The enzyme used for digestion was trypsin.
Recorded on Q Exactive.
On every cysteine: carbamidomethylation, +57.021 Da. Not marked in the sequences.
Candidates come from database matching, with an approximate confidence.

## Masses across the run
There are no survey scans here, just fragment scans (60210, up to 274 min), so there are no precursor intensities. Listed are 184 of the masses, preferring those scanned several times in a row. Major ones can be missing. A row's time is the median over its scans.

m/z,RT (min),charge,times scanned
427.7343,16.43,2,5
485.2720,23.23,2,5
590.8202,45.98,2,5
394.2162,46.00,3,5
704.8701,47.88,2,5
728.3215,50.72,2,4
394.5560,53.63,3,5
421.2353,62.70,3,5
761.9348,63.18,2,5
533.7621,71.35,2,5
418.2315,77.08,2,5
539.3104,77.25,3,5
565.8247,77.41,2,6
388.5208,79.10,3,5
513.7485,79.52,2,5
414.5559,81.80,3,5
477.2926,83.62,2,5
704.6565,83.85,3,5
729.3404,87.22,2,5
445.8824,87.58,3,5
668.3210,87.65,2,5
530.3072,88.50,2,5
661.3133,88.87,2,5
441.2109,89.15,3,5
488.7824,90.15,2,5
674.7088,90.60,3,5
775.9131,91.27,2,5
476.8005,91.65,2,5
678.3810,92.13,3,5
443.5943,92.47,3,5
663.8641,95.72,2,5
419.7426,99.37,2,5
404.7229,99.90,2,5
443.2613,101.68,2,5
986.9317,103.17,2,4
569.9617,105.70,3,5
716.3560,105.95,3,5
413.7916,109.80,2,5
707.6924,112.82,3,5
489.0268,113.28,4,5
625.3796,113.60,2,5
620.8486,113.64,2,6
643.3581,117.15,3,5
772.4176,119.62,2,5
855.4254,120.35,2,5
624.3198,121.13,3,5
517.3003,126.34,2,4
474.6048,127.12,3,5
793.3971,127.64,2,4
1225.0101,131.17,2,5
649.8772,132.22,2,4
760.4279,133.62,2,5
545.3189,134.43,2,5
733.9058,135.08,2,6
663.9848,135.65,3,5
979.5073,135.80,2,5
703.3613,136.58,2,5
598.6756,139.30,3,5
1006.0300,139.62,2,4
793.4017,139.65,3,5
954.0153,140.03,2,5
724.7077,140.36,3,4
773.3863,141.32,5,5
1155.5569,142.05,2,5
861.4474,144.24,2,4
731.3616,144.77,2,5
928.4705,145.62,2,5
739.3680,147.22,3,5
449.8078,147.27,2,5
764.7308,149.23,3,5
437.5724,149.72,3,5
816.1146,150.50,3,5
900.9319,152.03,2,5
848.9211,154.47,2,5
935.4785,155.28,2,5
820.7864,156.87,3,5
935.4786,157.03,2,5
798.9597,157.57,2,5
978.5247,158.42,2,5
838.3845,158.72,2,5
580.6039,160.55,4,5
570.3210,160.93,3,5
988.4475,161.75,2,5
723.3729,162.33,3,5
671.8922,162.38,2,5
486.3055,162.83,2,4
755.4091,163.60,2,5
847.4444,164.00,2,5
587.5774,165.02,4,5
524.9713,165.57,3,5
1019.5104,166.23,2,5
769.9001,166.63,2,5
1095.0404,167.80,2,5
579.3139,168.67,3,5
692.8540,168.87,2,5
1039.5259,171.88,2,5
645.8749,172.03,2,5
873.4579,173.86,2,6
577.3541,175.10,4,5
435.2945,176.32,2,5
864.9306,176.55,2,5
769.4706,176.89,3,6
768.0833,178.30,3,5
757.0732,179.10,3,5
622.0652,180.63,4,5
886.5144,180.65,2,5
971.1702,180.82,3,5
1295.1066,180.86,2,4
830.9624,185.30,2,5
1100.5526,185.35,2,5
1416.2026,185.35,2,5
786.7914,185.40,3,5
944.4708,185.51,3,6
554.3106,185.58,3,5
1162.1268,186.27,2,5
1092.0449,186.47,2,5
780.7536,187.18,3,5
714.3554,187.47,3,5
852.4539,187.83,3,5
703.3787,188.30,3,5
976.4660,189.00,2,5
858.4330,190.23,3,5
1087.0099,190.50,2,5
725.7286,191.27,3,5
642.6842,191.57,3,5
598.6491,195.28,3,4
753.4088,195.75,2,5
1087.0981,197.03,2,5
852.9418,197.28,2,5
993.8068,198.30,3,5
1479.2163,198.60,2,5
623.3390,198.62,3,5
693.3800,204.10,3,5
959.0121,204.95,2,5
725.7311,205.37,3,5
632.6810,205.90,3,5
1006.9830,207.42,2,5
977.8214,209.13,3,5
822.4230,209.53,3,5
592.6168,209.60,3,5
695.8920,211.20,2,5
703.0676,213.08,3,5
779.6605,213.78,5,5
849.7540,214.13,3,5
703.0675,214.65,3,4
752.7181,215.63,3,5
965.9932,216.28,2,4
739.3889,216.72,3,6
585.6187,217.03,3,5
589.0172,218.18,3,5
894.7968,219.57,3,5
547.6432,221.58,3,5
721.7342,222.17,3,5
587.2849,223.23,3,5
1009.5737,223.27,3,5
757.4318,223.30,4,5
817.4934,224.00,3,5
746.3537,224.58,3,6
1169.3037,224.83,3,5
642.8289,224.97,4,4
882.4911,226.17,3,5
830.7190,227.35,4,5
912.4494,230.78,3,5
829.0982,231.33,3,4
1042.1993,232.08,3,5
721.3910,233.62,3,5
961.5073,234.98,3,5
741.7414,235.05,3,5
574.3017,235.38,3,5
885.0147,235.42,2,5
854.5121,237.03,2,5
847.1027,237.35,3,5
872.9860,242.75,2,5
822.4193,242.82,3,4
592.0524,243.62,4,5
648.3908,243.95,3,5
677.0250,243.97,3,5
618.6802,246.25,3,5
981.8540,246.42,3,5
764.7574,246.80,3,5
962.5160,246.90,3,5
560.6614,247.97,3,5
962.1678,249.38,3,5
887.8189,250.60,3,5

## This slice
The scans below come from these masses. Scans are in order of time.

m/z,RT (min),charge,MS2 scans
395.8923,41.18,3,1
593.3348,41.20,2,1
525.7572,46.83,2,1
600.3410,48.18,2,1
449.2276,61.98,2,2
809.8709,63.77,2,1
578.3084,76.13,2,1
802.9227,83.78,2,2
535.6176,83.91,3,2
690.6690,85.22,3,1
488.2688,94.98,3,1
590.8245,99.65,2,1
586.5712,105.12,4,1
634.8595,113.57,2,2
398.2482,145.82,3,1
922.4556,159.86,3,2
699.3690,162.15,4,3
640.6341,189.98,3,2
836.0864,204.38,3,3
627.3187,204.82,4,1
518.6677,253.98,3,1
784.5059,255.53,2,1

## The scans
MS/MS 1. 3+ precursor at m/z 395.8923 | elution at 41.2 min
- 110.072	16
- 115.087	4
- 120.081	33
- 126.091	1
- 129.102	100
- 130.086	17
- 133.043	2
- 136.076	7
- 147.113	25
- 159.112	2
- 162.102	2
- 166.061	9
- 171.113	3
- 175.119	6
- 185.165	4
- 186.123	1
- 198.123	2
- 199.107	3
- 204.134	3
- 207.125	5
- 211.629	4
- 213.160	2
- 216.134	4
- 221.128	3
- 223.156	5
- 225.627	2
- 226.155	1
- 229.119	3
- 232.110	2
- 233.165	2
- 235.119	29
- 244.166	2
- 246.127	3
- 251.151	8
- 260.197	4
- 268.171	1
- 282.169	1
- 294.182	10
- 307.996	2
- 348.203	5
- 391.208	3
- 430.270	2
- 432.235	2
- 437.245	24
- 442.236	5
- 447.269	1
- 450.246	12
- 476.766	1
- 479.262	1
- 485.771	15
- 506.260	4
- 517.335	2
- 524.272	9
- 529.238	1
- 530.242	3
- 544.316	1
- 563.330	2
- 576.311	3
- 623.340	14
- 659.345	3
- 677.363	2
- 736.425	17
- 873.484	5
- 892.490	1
Call: SKPHLVETFK, secure
Assignments: [(110.072, "H immonium"), (120.081, "F immonium"), (129.102, "y1-H2O"), (130.086, "y1-NH3"), (147.113, "y1"), (185.165, "int(LV-CO)"), (198.123, "b2-H2O"), (199.107, "b2-NH3"), (207.125, "int(PH-CO)"), (213.160, "int(LV)"), (216.134, "b2"), (223.156, "int(HL-CO)"), (225.627, "b4^2+"), (226.155, "int(KP)"), (229.119, "int(VE)"), (235.119, "int(PH)"), (251.151, "int(HL)"), (282.169, "b5^2+"), (294.182, "y2"), (348.203, "int(PHL)"), (432.235, "b4-H2O"), (437.245, "y7^2+"), (447.269, "int(PHLV)"), (450.246, "b4"), (476.766, "y8-H2O^2+"), (479.262, "int(HLVE)"), (485.771, "y8^2+"), (506.260, "y4-H2O"), (524.272, "y4"), (563.330, "b5"), (576.311, "int(PHLVE)"), (623.340, "y5"), (677.363, "int(PHLVET)"), (736.425, "y6"), (873.484, "y7"), (892.490, "b8")]

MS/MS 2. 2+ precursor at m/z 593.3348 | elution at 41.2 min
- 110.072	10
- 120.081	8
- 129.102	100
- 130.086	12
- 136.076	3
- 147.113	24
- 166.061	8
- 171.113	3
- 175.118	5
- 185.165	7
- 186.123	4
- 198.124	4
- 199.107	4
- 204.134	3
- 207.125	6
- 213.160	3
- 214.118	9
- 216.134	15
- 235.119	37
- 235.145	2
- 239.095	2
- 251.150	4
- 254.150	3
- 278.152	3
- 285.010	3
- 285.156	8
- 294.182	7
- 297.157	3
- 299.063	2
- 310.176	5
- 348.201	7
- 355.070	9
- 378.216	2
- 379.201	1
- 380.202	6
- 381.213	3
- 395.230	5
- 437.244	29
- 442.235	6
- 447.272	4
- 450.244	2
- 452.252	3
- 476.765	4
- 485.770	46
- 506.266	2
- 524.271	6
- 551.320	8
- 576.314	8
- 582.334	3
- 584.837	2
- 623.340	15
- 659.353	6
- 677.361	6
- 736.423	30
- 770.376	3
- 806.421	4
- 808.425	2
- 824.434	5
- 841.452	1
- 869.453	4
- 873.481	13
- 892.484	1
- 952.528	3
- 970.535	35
Same neutral mass as scan 1, in a different charge state and at about the same time. Shared peaks include that scan's y1, y2, y4, y5, y6, y7, y7^2+ and y8^2+.
Call: SKPHLVETFK, secure
Assignments: [(110.072, "H immonium"), (120.081, "F immonium"), (129.102, "y1-H2O"), (130.086, "y1-NH3"), (147.113, "y1"), (185.165, "int(LV-CO)"), (198.124, "b2-H2O"), (199.107, "b2-NH3"), (207.125, "int(PH-CO)"), (213.160, "int(LV)"), (216.134, "b2"), (235.119, "int(PH)"), (251.150, "int(HL)"), (294.182, "y2"), (348.201, "int(PHL)"), (395.230, "y3"), (437.244, "y7^2+"), (447.272, "int(PHLV)"), (450.244, "b4"), (476.765, "y8-H2O^2+"), (485.770, "y8^2+"), (506.266, "y4-H2O"), (524.271, "y4"), (576.314, "int(PHLVE)"), (623.340, "y5"), (677.361, "int(PHLVET)"), (736.423, "y6"), (873.481, "y7"), (892.484, "b8"), (952.528, "y8-H2O"), (970.535, "y8")]

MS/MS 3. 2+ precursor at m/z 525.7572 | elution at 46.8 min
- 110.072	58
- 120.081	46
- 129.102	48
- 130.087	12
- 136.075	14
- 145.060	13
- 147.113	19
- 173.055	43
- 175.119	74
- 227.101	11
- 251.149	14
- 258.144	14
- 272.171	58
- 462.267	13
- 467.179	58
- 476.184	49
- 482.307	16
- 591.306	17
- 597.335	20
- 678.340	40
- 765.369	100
Call: no peptide assigned

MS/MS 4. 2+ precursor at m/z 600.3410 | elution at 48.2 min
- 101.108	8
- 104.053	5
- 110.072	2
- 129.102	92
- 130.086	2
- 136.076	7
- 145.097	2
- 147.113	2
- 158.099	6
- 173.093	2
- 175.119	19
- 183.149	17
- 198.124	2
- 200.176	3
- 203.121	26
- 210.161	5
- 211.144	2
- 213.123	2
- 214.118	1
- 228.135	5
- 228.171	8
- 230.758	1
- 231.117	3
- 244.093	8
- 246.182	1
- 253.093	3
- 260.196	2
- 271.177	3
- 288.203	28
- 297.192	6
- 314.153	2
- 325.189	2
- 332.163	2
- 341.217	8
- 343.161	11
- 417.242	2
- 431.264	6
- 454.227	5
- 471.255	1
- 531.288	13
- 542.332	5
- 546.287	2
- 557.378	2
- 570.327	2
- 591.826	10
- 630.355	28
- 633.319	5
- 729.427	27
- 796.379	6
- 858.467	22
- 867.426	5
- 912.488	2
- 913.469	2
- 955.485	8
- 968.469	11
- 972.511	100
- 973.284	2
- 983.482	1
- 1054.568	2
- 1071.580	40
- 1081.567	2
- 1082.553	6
Call: KVNEVVNEIR, secure
Assignments: [(101.108, "a1"), (175.119, "y1"), (200.176, "a2"), (210.161, "b2-H2O"), (211.144, "b2-NH3"), (214.118, "int(VN)"), (228.171, "b2"), (244.093, "int(NE)"), (271.177, "y2-NH3"), (288.203, "y2"), (325.189, "b3-NH3"), (343.161, "int(VNE)"), (417.242, "y3"), (454.227, "b4-NH3"), (471.255, "b4"), (531.288, "y4"), (542.332, "a5"), (570.327, "b5"), (591.826, "precursor-NH3^2+"), (630.355, "y5"), (729.427, "y6"), (858.467, "y7"), (955.485, "y8-NH3"), (972.511, "y8"), (1071.580, "y9")]

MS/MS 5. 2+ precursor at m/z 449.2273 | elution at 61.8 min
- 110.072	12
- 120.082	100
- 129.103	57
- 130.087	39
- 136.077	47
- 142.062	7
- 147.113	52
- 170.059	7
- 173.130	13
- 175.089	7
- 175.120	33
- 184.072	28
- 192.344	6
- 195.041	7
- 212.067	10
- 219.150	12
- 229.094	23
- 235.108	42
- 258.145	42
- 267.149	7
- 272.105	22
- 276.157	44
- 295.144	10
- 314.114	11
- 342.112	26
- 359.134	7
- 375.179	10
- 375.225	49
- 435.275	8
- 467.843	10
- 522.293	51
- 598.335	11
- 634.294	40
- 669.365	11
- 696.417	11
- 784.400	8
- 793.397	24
Call: NNFFVEK, probable
Assignments: [(120.082, "F immonium"), (129.103, "y1-H2O"), (130.087, "y1-NH3"), (147.113, "y1"), (212.067, "b2-NH3"), (229.094, "b2"), (258.145, "y2-H2O"), (267.149, "int(FF-CO)"), (276.157, "y2"), (295.144, "int(FF)"), (359.134, "b3-NH3"), (375.225, "y3"), (522.293, "y4"), (669.365, "y5")]

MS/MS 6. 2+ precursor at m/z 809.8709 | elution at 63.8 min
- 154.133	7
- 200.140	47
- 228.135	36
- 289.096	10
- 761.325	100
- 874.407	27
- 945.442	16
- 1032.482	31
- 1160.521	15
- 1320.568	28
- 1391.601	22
Call: NIACQSALPAEECR, secure
Assignments: [(200.140, "a2"), (228.135, "b2"), (289.096, "int(CQ)"), (761.325, "y6"), (874.407, "y7"), (945.442, "y8"), (1032.482, "y9"), (1160.521, "y10"), (1320.568, "y11"), (1391.601, "y12")]

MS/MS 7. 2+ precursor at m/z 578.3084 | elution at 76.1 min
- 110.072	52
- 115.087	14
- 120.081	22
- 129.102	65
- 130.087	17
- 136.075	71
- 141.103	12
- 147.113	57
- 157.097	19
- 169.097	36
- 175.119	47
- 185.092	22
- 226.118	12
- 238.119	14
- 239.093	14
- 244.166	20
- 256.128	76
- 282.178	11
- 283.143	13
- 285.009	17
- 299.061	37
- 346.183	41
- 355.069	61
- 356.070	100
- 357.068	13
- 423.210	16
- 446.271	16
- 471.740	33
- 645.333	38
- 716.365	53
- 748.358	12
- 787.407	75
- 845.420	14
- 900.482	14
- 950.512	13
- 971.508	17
Call: SPALAALADGNR, secure
Assignments: [(157.097, "a2"), (175.119, "y1"), (185.092, "b2"), (238.119, "b3-H2O"), (256.128, "b3"), (346.183, "y3"), (645.333, "y6"), (716.365, "y7"), (787.407, "y8"), (900.482, "y9"), (971.508, "y10")]

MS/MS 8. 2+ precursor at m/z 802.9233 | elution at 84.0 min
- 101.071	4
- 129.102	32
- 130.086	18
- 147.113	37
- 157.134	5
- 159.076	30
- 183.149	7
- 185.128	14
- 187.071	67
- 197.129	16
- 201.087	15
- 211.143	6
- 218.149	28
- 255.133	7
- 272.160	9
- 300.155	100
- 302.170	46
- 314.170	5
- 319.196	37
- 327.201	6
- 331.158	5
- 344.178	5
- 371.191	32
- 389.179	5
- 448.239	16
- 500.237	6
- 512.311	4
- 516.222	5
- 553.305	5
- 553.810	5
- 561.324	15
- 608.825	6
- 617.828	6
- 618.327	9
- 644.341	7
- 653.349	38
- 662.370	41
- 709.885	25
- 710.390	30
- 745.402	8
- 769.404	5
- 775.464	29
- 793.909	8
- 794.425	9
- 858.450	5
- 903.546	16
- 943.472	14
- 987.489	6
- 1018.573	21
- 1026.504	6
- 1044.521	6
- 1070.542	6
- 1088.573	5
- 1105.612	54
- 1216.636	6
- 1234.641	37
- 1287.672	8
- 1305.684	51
Call: DALAESDKITLETAK, secure
Assignments: [(129.102, "y1-H2O"), (130.086, "y1-NH3"), (147.113, "y1"), (157.134, "int(AL-CO)"), (159.076, "a2"), (185.128, "int(AL)"), (187.071, "b2"), (201.087, "int(AE)"), (218.149, "y2"), (272.160, "a3"), (300.155, "b3"), (302.170, "y3-NH3"), (314.170, "int(LAE)"), (319.196, "y3"), (331.158, "int(SDK)"), (344.178, "int(TLE)"), (371.191, "b4"), (448.239, "y4"), (500.237, "b5"), (553.305, "y10^2+"), (553.810, "y10^2+ isotope"), (561.324, "y5"), (608.825, "y11-H2O^2+"), (617.828, "y11^2+"), (618.327, "y11^2+ isotope"), (644.341, "y12-H2O^2+"), (653.349, "y12^2+"), (662.370, "y6"), (709.885, "y13^2+"), (710.390, "y13^2+ isotope"), (745.402, "y14^2+"), (775.464, "y7"), (793.909, "precursor-H2O^2+"), (903.546, "y8"), (943.472, "b9"), (1018.573, "y9"), (1026.504, "b10-H2O"), (1044.521, "b10"), (1088.573, "y10-NH3"), (1105.612, "y10"), (1216.636, "y11-H2O"), (1234.641, "y11"), (1287.672, "y12-H2O"), (1305.684, "y12")]

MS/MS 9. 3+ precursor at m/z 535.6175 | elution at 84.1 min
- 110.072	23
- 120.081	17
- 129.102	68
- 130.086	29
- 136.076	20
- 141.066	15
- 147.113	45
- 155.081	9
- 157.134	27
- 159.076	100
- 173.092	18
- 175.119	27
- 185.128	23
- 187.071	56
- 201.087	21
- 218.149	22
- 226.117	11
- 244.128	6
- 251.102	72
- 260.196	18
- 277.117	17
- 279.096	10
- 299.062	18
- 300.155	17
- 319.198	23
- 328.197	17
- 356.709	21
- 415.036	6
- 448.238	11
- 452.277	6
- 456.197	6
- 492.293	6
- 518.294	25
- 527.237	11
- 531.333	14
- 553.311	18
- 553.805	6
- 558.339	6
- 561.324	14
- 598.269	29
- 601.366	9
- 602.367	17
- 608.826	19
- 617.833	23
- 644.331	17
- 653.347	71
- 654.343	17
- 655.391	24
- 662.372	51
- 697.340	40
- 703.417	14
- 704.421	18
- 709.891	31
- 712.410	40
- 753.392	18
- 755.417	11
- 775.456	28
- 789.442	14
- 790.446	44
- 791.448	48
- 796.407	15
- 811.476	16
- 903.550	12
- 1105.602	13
The same neutral mass as scan 8, at another charge and at about the same time. Shared peaks include that scan's y6, y7, y8, y10, y10^2+, y11^2+, y12^2+ and y13^2+.
Call: DALAESDKITLETAK, secure
Assignments: [(129.102, "y1-H2O"), (130.086, "y1-NH3"), (147.113, "y1"), (159.076, "a2"), (187.071, "b2"), (218.149, "y2"), (300.155, "b3"), (319.198, "y3"), (448.238, "y4"), (452.277, "y8^2+"), (553.311, "y10^2+"), (561.324, "y5"), (608.826, "y11-H2O^2+"), (617.833, "y11^2+"), (653.347, "y12^2+"), (662.372, "y6"), (709.891, "y13^2+"), (775.456, "y7"), (903.550, "y8"), (1105.602, "y10")]

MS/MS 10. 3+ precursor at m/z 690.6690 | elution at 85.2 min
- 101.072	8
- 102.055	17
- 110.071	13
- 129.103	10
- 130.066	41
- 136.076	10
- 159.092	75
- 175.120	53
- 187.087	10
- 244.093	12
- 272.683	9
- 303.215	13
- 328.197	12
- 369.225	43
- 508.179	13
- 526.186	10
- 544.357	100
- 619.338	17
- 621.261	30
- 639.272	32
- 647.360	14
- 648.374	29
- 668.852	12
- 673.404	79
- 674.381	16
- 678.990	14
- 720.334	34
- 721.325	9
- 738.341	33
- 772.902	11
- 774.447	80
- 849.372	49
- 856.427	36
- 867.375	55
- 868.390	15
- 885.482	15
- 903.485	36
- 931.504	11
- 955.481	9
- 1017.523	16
Call: unknown

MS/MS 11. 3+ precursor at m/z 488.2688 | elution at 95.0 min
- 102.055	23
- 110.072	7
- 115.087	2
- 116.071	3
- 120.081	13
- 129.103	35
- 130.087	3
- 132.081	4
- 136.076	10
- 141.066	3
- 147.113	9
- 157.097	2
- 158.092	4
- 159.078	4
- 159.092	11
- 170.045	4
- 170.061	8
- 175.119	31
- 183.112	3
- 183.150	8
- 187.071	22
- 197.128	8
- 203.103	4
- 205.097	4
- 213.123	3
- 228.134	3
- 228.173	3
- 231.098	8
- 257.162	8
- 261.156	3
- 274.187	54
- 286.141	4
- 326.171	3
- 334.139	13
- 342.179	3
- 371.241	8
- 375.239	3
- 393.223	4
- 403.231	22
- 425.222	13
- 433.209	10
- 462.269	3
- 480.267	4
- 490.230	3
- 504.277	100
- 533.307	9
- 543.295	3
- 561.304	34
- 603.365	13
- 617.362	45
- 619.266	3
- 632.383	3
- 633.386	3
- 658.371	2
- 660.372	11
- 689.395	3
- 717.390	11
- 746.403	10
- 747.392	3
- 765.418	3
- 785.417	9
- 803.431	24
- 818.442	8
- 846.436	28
Call: KVFGEVGEITEVR, secure
Assignments: [(102.055, "E immonium"), (120.081, "F immonium"), (129.103, "int(VG-CO)"), (157.097, "int(VG)"), (158.092, "y1-NH3"), (159.078, "int(GE-CO)"), (175.119, "y1"), (187.071, "int(GE)"), (203.103, "int(TE-CO)"), (205.097, "int(FG)"), (228.173, "b2"), (231.098, "int(TE)"), (257.162, "y2-NH3"), (274.187, "y2"), (286.141, "int(GEV)"), (334.139, "int(FGE)"), (375.239, "b3"), (403.231, "y3"), (433.209, "int(VFGE)"), (480.267, "b9^2+"), (504.277, "y4"), (533.307, "a5"), (543.295, "b5-H2O"), (561.304, "b5"), (617.362, "y5"), (660.372, "b6"), (689.395, "a7"), (717.390, "b7"), (746.403, "y6"), (785.417, "y7-H2O"), (803.431, "y7"), (818.442, "a8"), (846.436, "b8")]

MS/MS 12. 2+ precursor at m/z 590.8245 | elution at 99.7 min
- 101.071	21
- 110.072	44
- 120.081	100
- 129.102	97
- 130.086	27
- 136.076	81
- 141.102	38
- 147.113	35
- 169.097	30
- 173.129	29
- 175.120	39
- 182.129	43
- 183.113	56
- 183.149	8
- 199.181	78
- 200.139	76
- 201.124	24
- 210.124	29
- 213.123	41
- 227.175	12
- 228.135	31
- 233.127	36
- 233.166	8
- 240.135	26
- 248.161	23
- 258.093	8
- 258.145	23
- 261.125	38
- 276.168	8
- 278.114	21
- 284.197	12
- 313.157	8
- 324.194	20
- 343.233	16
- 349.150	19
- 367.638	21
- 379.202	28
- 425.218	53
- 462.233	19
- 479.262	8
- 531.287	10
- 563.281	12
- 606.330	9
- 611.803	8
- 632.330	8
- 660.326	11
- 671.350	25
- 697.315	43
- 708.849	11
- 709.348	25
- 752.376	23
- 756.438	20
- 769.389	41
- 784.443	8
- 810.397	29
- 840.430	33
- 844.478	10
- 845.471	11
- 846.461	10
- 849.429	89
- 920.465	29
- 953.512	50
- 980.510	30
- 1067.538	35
Call: QVLAYNIMTK, secure
Assignments: [(101.071, "a1"), (129.102, "y1-H2O"), (130.086, "y1-NH3"), (136.076, "Y immonium"), (147.113, "y1"), (200.139, "a2"), (210.124, "b2-H2O"), (228.135, "b2"), (248.161, "y2"), (284.197, "int(VLA)"), (324.194, "b3-NH3"), (349.150, "int(AYN)"), (379.202, "y3"), (462.233, "int(LAYN)"), (606.330, "y5"), (671.350, "b6-H2O"), (769.389, "y6"), (784.443, "b7-H2O"), (840.430, "y7"), (953.512, "y8")]
Likely interfering peptide: ISGLIYEETR/2 at m/z 590.81, with y1 175.120, b2 201.124, b3 258.145, y2 276.168, y5 697.315, y6 810.397, y8 980.510, y9 1067.538

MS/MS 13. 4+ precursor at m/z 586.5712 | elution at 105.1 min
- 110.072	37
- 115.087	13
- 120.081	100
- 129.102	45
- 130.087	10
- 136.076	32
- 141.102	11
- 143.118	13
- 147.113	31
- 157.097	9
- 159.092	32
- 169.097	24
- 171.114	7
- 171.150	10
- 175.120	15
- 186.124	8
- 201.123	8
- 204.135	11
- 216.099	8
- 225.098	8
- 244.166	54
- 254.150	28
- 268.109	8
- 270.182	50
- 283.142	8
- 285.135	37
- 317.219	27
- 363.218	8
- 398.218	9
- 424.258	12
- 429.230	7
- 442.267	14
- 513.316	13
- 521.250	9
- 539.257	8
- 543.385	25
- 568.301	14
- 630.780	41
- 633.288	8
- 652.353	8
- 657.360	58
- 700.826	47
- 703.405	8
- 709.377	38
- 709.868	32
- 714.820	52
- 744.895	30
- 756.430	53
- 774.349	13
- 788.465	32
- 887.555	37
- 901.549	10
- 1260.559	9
Call: no confident match

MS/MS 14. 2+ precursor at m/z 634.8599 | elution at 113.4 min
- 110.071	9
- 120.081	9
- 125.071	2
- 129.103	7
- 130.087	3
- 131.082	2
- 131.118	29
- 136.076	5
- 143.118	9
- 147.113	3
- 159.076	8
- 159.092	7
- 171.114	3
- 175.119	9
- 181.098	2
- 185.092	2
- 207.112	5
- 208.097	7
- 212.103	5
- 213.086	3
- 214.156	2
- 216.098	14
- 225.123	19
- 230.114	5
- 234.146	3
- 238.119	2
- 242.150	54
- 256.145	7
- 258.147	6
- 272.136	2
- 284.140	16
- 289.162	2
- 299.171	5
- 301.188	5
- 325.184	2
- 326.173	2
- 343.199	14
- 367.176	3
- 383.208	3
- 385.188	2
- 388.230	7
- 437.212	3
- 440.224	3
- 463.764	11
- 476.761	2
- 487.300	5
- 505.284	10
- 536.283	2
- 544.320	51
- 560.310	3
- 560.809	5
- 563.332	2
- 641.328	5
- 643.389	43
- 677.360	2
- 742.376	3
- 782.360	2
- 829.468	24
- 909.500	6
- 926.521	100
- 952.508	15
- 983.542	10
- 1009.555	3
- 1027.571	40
Call: LQTPWVGVVNR, secure
Assignments: [(159.092, "W immonium"), (175.119, "y1"), (212.103, "int(QT-H2O)"), (214.156, "a2"), (225.123, "b2-NH3"), (230.114, "int(QT)"), (242.150, "b2"), (256.145, "int(PW-CO)"), (272.136, "y2-NH3"), (284.140, "int(PW)"), (289.162, "y2"), (325.184, "b3-H2O"), (326.173, "b3-NH3"), (343.199, "b3"), (367.176, "int(TPW-H2O)"), (383.208, "int(PWV)"), (385.188, "int(TPW)"), (388.230, "y3"), (463.764, "y8^2+"), (487.300, "y4"), (505.284, "y9-H2O^2+"), (544.320, "y5"), (643.389, "y6"), (829.468, "y7"), (909.500, "y8-NH3"), (926.521, "y8"), (1009.555, "y9-H2O"), (1027.571, "y9")]

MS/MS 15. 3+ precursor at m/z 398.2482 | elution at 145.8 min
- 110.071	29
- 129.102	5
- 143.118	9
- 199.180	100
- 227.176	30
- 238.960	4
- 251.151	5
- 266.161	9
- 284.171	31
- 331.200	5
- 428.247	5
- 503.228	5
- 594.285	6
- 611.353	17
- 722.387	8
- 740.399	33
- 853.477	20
Call: LLLLEDVLHK, secure
Assignments: [(110.071, "H immonium"), (129.102, "y1-H2O"), (199.180, "a2"), (227.176, "b2"), (251.151, "int(LH)"), (266.161, "y2-H2O"), (284.171, "y2"), (611.353, "y5"), (722.387, "y6-H2O"), (740.399, "y6"), (853.477, "y7")]

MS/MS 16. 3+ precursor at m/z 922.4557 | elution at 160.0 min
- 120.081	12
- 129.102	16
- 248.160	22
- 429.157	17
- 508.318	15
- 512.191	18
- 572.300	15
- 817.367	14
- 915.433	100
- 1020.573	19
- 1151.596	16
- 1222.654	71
Call: KQESVEDVPCGNTVAMVGLDQFITK, probable
Assignments: [(120.081, "F immonium"), (129.102, "y1-H2O"), (248.160, "y2"), (429.157, "int(PCGN)"), (508.318, "y4"), (572.300, "b5"), (915.433, "b8"), (1020.573, "y9"), (1151.596, "y10"), (1222.654, "y11")]

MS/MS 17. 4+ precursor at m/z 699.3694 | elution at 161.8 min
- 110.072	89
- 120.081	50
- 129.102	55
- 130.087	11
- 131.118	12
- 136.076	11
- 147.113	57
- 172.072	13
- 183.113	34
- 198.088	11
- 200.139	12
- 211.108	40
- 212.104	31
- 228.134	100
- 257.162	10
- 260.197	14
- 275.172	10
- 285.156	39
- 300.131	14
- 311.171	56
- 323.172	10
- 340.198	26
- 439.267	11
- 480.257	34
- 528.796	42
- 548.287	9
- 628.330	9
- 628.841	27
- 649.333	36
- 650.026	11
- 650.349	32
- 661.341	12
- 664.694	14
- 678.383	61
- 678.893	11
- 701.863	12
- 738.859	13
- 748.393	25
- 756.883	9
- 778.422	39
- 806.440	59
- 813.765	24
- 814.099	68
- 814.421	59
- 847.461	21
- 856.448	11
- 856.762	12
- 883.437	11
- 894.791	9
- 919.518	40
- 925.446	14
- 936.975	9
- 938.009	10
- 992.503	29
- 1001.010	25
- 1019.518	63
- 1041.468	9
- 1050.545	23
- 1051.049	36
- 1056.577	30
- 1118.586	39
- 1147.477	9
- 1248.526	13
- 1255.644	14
Call: LNGAPNKVEEIVQFHVGDVVTCLQK, secure
Assignments: [(110.072, "H immonium"), (120.081, "F immonium"), (129.102, "y1-H2O"), (130.087, "y1-NH3"), (147.113, "y1"), (172.072, "int(NG)"), (200.139, "a2"), (211.108, "b2-NH3"), (212.104, "int(PN)"), (228.134, "b2"), (257.162, "a3"), (275.172, "y2"), (285.156, "b3"), (340.198, "int(PNK)"), (439.267, "int(PNKV)"), (548.287, "y4"), (628.330, "y11^2+"), (649.333, "y5"), (701.863, "y12^2+"), (756.883, "y13-H2O^2+"), (813.765, "y21^3+"), (814.099, "y21^3+ isotope"), (856.448, "y23^3+"), (992.503, "y17-NH3^2+"), (1001.010, "y17^2+"), (1019.518, "y9"), (1050.545, "y18^2+"), (1051.049, "y18^2+ isotope"), (1118.586, "y10"), (1255.644, "y11")]

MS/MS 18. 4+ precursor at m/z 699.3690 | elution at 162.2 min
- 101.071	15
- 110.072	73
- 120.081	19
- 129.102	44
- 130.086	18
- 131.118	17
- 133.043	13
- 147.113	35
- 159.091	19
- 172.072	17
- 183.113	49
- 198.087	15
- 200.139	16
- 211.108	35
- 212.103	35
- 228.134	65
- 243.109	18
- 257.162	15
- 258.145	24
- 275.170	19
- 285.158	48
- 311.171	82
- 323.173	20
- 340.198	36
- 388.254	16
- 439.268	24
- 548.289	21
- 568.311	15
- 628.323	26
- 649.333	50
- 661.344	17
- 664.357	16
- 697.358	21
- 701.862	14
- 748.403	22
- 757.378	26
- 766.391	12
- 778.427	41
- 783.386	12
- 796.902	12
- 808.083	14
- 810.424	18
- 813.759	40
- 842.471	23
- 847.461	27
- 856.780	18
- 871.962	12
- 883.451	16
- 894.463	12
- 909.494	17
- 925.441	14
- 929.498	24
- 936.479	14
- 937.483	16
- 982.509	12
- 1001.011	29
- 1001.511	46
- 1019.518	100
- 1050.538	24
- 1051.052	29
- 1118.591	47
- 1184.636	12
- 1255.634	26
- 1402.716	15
The same precursor as scan 17 and at about the same time. Shared peaks include scan 17's y9, y10, y11, y11^2+, y12^2+, y17^2+, y18^2+ and y21^3+.
Call: LNGAPNKVEEIVQFHVGDVVTCLQK, secure
Assignments: [(101.071, "Q immonium"), (110.072, "H immonium"), (120.081, "F immonium"), (129.102, "y1-H2O"), (130.086, "y1-NH3"), (133.043, "C(cam) immonium"), (147.113, "y1"), (172.072, "int(NG)"), (200.139, "a2"), (211.108, "b2-NH3"), (212.103, "int(PN)"), (228.134, "b2"), (243.109, "int(NGA)"), (257.162, "a3"), (258.145, "y2-NH3"), (275.170, "y2"), (285.158, "b3"), (340.198, "int(PNK)"), (388.254, "y3"), (439.268, "int(PNKV)"), (548.289, "y4"), (568.311, "int(PNKVE)"), (628.323, "y11^2+"), (649.333, "y5"), (701.862, "y12^2+"), (748.403, "y6"), (757.378, "y13-NH3^2+"), (813.759, "y21^3+"), (847.461, "y7"), (871.962, "y15^2+"), (883.451, "b24^3+"), (894.463, "y24^3+"), (936.479, "y16^2+"), (1001.011, "y17^2+"), (1001.511, "y9-H2O"), (1019.518, "y9"), (1050.538, "y18^2+"), (1118.591, "y10"), (1255.634, "y11"), (1402.716, "y12")]

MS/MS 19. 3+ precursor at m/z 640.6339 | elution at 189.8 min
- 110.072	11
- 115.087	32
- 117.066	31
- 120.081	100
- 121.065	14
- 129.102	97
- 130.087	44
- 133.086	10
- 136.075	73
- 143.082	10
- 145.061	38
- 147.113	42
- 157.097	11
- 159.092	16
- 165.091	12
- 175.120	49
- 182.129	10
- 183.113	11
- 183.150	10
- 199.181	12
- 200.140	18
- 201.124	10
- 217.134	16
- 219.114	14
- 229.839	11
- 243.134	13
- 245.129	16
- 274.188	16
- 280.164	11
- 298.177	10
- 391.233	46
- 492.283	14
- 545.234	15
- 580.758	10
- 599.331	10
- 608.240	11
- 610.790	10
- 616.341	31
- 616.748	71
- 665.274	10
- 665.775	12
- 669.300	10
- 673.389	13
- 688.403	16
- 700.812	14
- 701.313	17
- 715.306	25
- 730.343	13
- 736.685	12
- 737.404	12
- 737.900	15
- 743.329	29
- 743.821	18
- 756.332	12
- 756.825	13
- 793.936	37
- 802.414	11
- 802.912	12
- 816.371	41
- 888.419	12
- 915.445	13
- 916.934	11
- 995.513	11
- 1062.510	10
Call: unassigned

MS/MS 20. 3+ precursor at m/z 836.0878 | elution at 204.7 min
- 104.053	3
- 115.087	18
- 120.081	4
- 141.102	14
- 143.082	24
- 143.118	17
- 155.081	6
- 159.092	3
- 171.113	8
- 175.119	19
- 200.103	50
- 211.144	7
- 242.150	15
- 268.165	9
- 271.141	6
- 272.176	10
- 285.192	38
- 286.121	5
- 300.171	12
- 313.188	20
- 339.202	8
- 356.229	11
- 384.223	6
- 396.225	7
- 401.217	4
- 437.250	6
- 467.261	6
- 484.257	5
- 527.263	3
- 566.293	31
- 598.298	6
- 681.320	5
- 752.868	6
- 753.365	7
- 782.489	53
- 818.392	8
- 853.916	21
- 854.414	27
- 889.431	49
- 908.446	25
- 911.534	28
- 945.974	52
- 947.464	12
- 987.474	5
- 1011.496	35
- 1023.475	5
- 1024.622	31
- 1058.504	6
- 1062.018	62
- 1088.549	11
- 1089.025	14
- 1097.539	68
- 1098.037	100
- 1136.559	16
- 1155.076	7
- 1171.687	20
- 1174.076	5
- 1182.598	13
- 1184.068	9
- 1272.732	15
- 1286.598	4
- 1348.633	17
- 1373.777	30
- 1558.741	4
Call: AAGLATMIAAMRPDIDNIDEYVR, secure
Assignments: [(104.053, "M immonium"), (115.087, "a2"), (143.082, "b2"), (143.118, "int(GL-CO)"), (171.113, "int(GL)"), (175.119, "y1"), (200.103, "b3"), (242.150, "int(AGL)"), (285.192, "a4"), (313.188, "b4"), (356.229, "a5"), (384.223, "b5"), (437.250, "y3"), (467.261, "b6-H2O"), (566.293, "y4"), (598.298, "b7-H2O"), (681.320, "y5"), (752.868, "y12^2+"), (753.365, "y12^2+ isotope"), (818.392, "y13^2+"), (853.916, "y14^2+"), (854.414, "y14^2+ isotope"), (889.431, "y15^2+"), (908.446, "y7"), (945.974, "y16^2+"), (1011.496, "y17^2+"), (1023.475, "y8"), (1062.018, "y18^2+"), (1089.025, "y19-NH3^2+"), (1097.539, "y19^2+"), (1098.037, "y19^2+ isotope"), (1136.559, "y9"), (1174.076, "y21-NH3^2+"), (1182.598, "y21^2+"), (1348.633, "y11")]

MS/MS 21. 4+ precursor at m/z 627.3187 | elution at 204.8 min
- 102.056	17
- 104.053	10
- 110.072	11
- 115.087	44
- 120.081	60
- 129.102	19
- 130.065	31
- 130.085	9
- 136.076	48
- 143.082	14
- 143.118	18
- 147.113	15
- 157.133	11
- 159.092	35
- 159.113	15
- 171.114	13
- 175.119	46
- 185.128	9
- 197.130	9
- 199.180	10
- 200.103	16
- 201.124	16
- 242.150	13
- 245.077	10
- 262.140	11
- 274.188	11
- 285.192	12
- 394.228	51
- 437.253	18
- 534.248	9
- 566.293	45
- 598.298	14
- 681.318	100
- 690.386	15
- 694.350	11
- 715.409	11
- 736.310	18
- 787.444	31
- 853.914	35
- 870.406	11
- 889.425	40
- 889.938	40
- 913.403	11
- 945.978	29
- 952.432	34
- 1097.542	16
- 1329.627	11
The same neutral mass as scan 20, at another charge and at about the same time. Recurring here: scan 20's y1, y3, y4, y5, y14^2+, y15^2+, y16^2+ and y19^2+.
Call: AAGLATMIAAMRPDIDNIDEYVR, secure
Assignments: [(102.056, "E immonium"), (104.053, "M immonium"), (115.087, "a2"), (136.076, "Y immonium"), (143.082, "b2"), (143.118, "int(GL-CO)"), (157.133, "int(LA-CO)"), (171.114, "int(GL)"), (175.119, "y1"), (185.128, "int(LA)"), (200.103, "b3"), (242.150, "int(AGL)"), (245.077, "int(DE)"), (274.188, "y2"), (437.253, "y3"), (566.293, "y4"), (598.298, "b7-H2O"), (681.318, "y5"), (853.914, "y14^2+"), (889.425, "y15^2+"), (945.978, "y16^2+"), (1097.542, "y19^2+")]

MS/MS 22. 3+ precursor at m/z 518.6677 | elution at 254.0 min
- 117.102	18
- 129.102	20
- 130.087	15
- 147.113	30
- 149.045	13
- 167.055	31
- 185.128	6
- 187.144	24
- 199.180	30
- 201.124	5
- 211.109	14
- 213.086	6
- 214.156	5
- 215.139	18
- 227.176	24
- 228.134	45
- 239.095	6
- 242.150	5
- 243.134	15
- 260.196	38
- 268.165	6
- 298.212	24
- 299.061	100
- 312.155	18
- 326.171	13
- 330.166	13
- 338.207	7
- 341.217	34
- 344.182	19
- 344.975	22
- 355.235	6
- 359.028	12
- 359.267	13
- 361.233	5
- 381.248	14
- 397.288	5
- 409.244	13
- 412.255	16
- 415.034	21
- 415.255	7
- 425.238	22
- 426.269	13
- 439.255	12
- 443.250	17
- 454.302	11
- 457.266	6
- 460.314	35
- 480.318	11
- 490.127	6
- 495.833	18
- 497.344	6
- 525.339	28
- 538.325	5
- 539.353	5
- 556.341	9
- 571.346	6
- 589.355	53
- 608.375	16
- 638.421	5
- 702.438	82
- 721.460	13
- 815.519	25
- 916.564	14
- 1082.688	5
Call: VQLLALTLLETLVK, secure
Assignments: [(129.102, "y1-H2O"), (130.087, "y1-NH3"), (147.113, "y1"), (211.109, "b2-NH3"), (228.134, "b2"), (298.212, "int(LLA)"), (326.171, "int(LET-H2O)"), (341.217, "b3"), (344.182, "int(LET)"), (355.235, "int(QLL)"), (359.267, "y3"), (426.269, "int(QLLA)"), (443.250, "int(ETLV)"), (454.302, "b4"), (457.266, "int(TLLE)"), (460.314, "y4"), (497.344, "a5"), (525.339, "b5"), (571.346, "y5-H2O"), (589.355, "y5"), (638.421, "b6"), (702.438, "y6"), (721.460, "b7-H2O"), (815.519, "y7"), (916.564, "y8"), (1082.688, "y10-H2O")]

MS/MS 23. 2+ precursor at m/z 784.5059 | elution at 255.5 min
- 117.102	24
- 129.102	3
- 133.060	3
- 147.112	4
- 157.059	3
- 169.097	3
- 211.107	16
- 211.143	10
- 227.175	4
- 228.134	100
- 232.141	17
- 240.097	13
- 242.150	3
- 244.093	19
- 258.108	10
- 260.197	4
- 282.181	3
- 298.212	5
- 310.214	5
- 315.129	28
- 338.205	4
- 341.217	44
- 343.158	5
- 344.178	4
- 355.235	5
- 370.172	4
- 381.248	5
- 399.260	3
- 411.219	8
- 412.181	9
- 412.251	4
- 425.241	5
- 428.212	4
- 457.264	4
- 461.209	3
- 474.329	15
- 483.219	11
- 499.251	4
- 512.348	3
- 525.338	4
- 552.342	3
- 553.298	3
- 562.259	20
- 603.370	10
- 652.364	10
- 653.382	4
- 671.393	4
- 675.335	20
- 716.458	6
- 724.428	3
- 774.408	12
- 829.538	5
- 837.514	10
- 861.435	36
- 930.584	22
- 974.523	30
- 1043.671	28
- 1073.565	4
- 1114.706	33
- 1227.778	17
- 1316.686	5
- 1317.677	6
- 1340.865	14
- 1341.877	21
Call: unassigned

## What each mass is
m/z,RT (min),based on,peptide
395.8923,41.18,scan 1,SKPHLVETFK
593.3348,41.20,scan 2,SKPHLVETFK
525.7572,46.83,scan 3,unlabelled
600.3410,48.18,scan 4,KVNEVVNEIR
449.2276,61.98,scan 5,NNFFVEK
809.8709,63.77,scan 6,NIACQSALPAEECR
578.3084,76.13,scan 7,SPALAALADGNR
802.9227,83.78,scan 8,DALAESDKITLETAK
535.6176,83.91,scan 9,DALAESDKITLETAK
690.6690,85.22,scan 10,unlabelled
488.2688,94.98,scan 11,KVFGEVGEITEVR
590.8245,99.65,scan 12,QVLAYNIMTK
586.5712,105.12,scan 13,unlabelled
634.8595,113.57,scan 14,LQTPWVGVVNR
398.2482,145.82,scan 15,LLLLEDVLHK
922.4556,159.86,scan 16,KQESVEDVPCGNTVAMVGLDQFITK
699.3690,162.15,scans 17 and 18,LNGAPNKVEEIVQFHVGDVVTCLQK
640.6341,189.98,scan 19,unlabelled
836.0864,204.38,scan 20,AAGLATMIAAMRPDIDNIDEYVR
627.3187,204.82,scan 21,AAGLATMIAAMRPDIDNIDEYVR
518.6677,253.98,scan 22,VQLLALTLLETLVK
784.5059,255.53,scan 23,unlabelled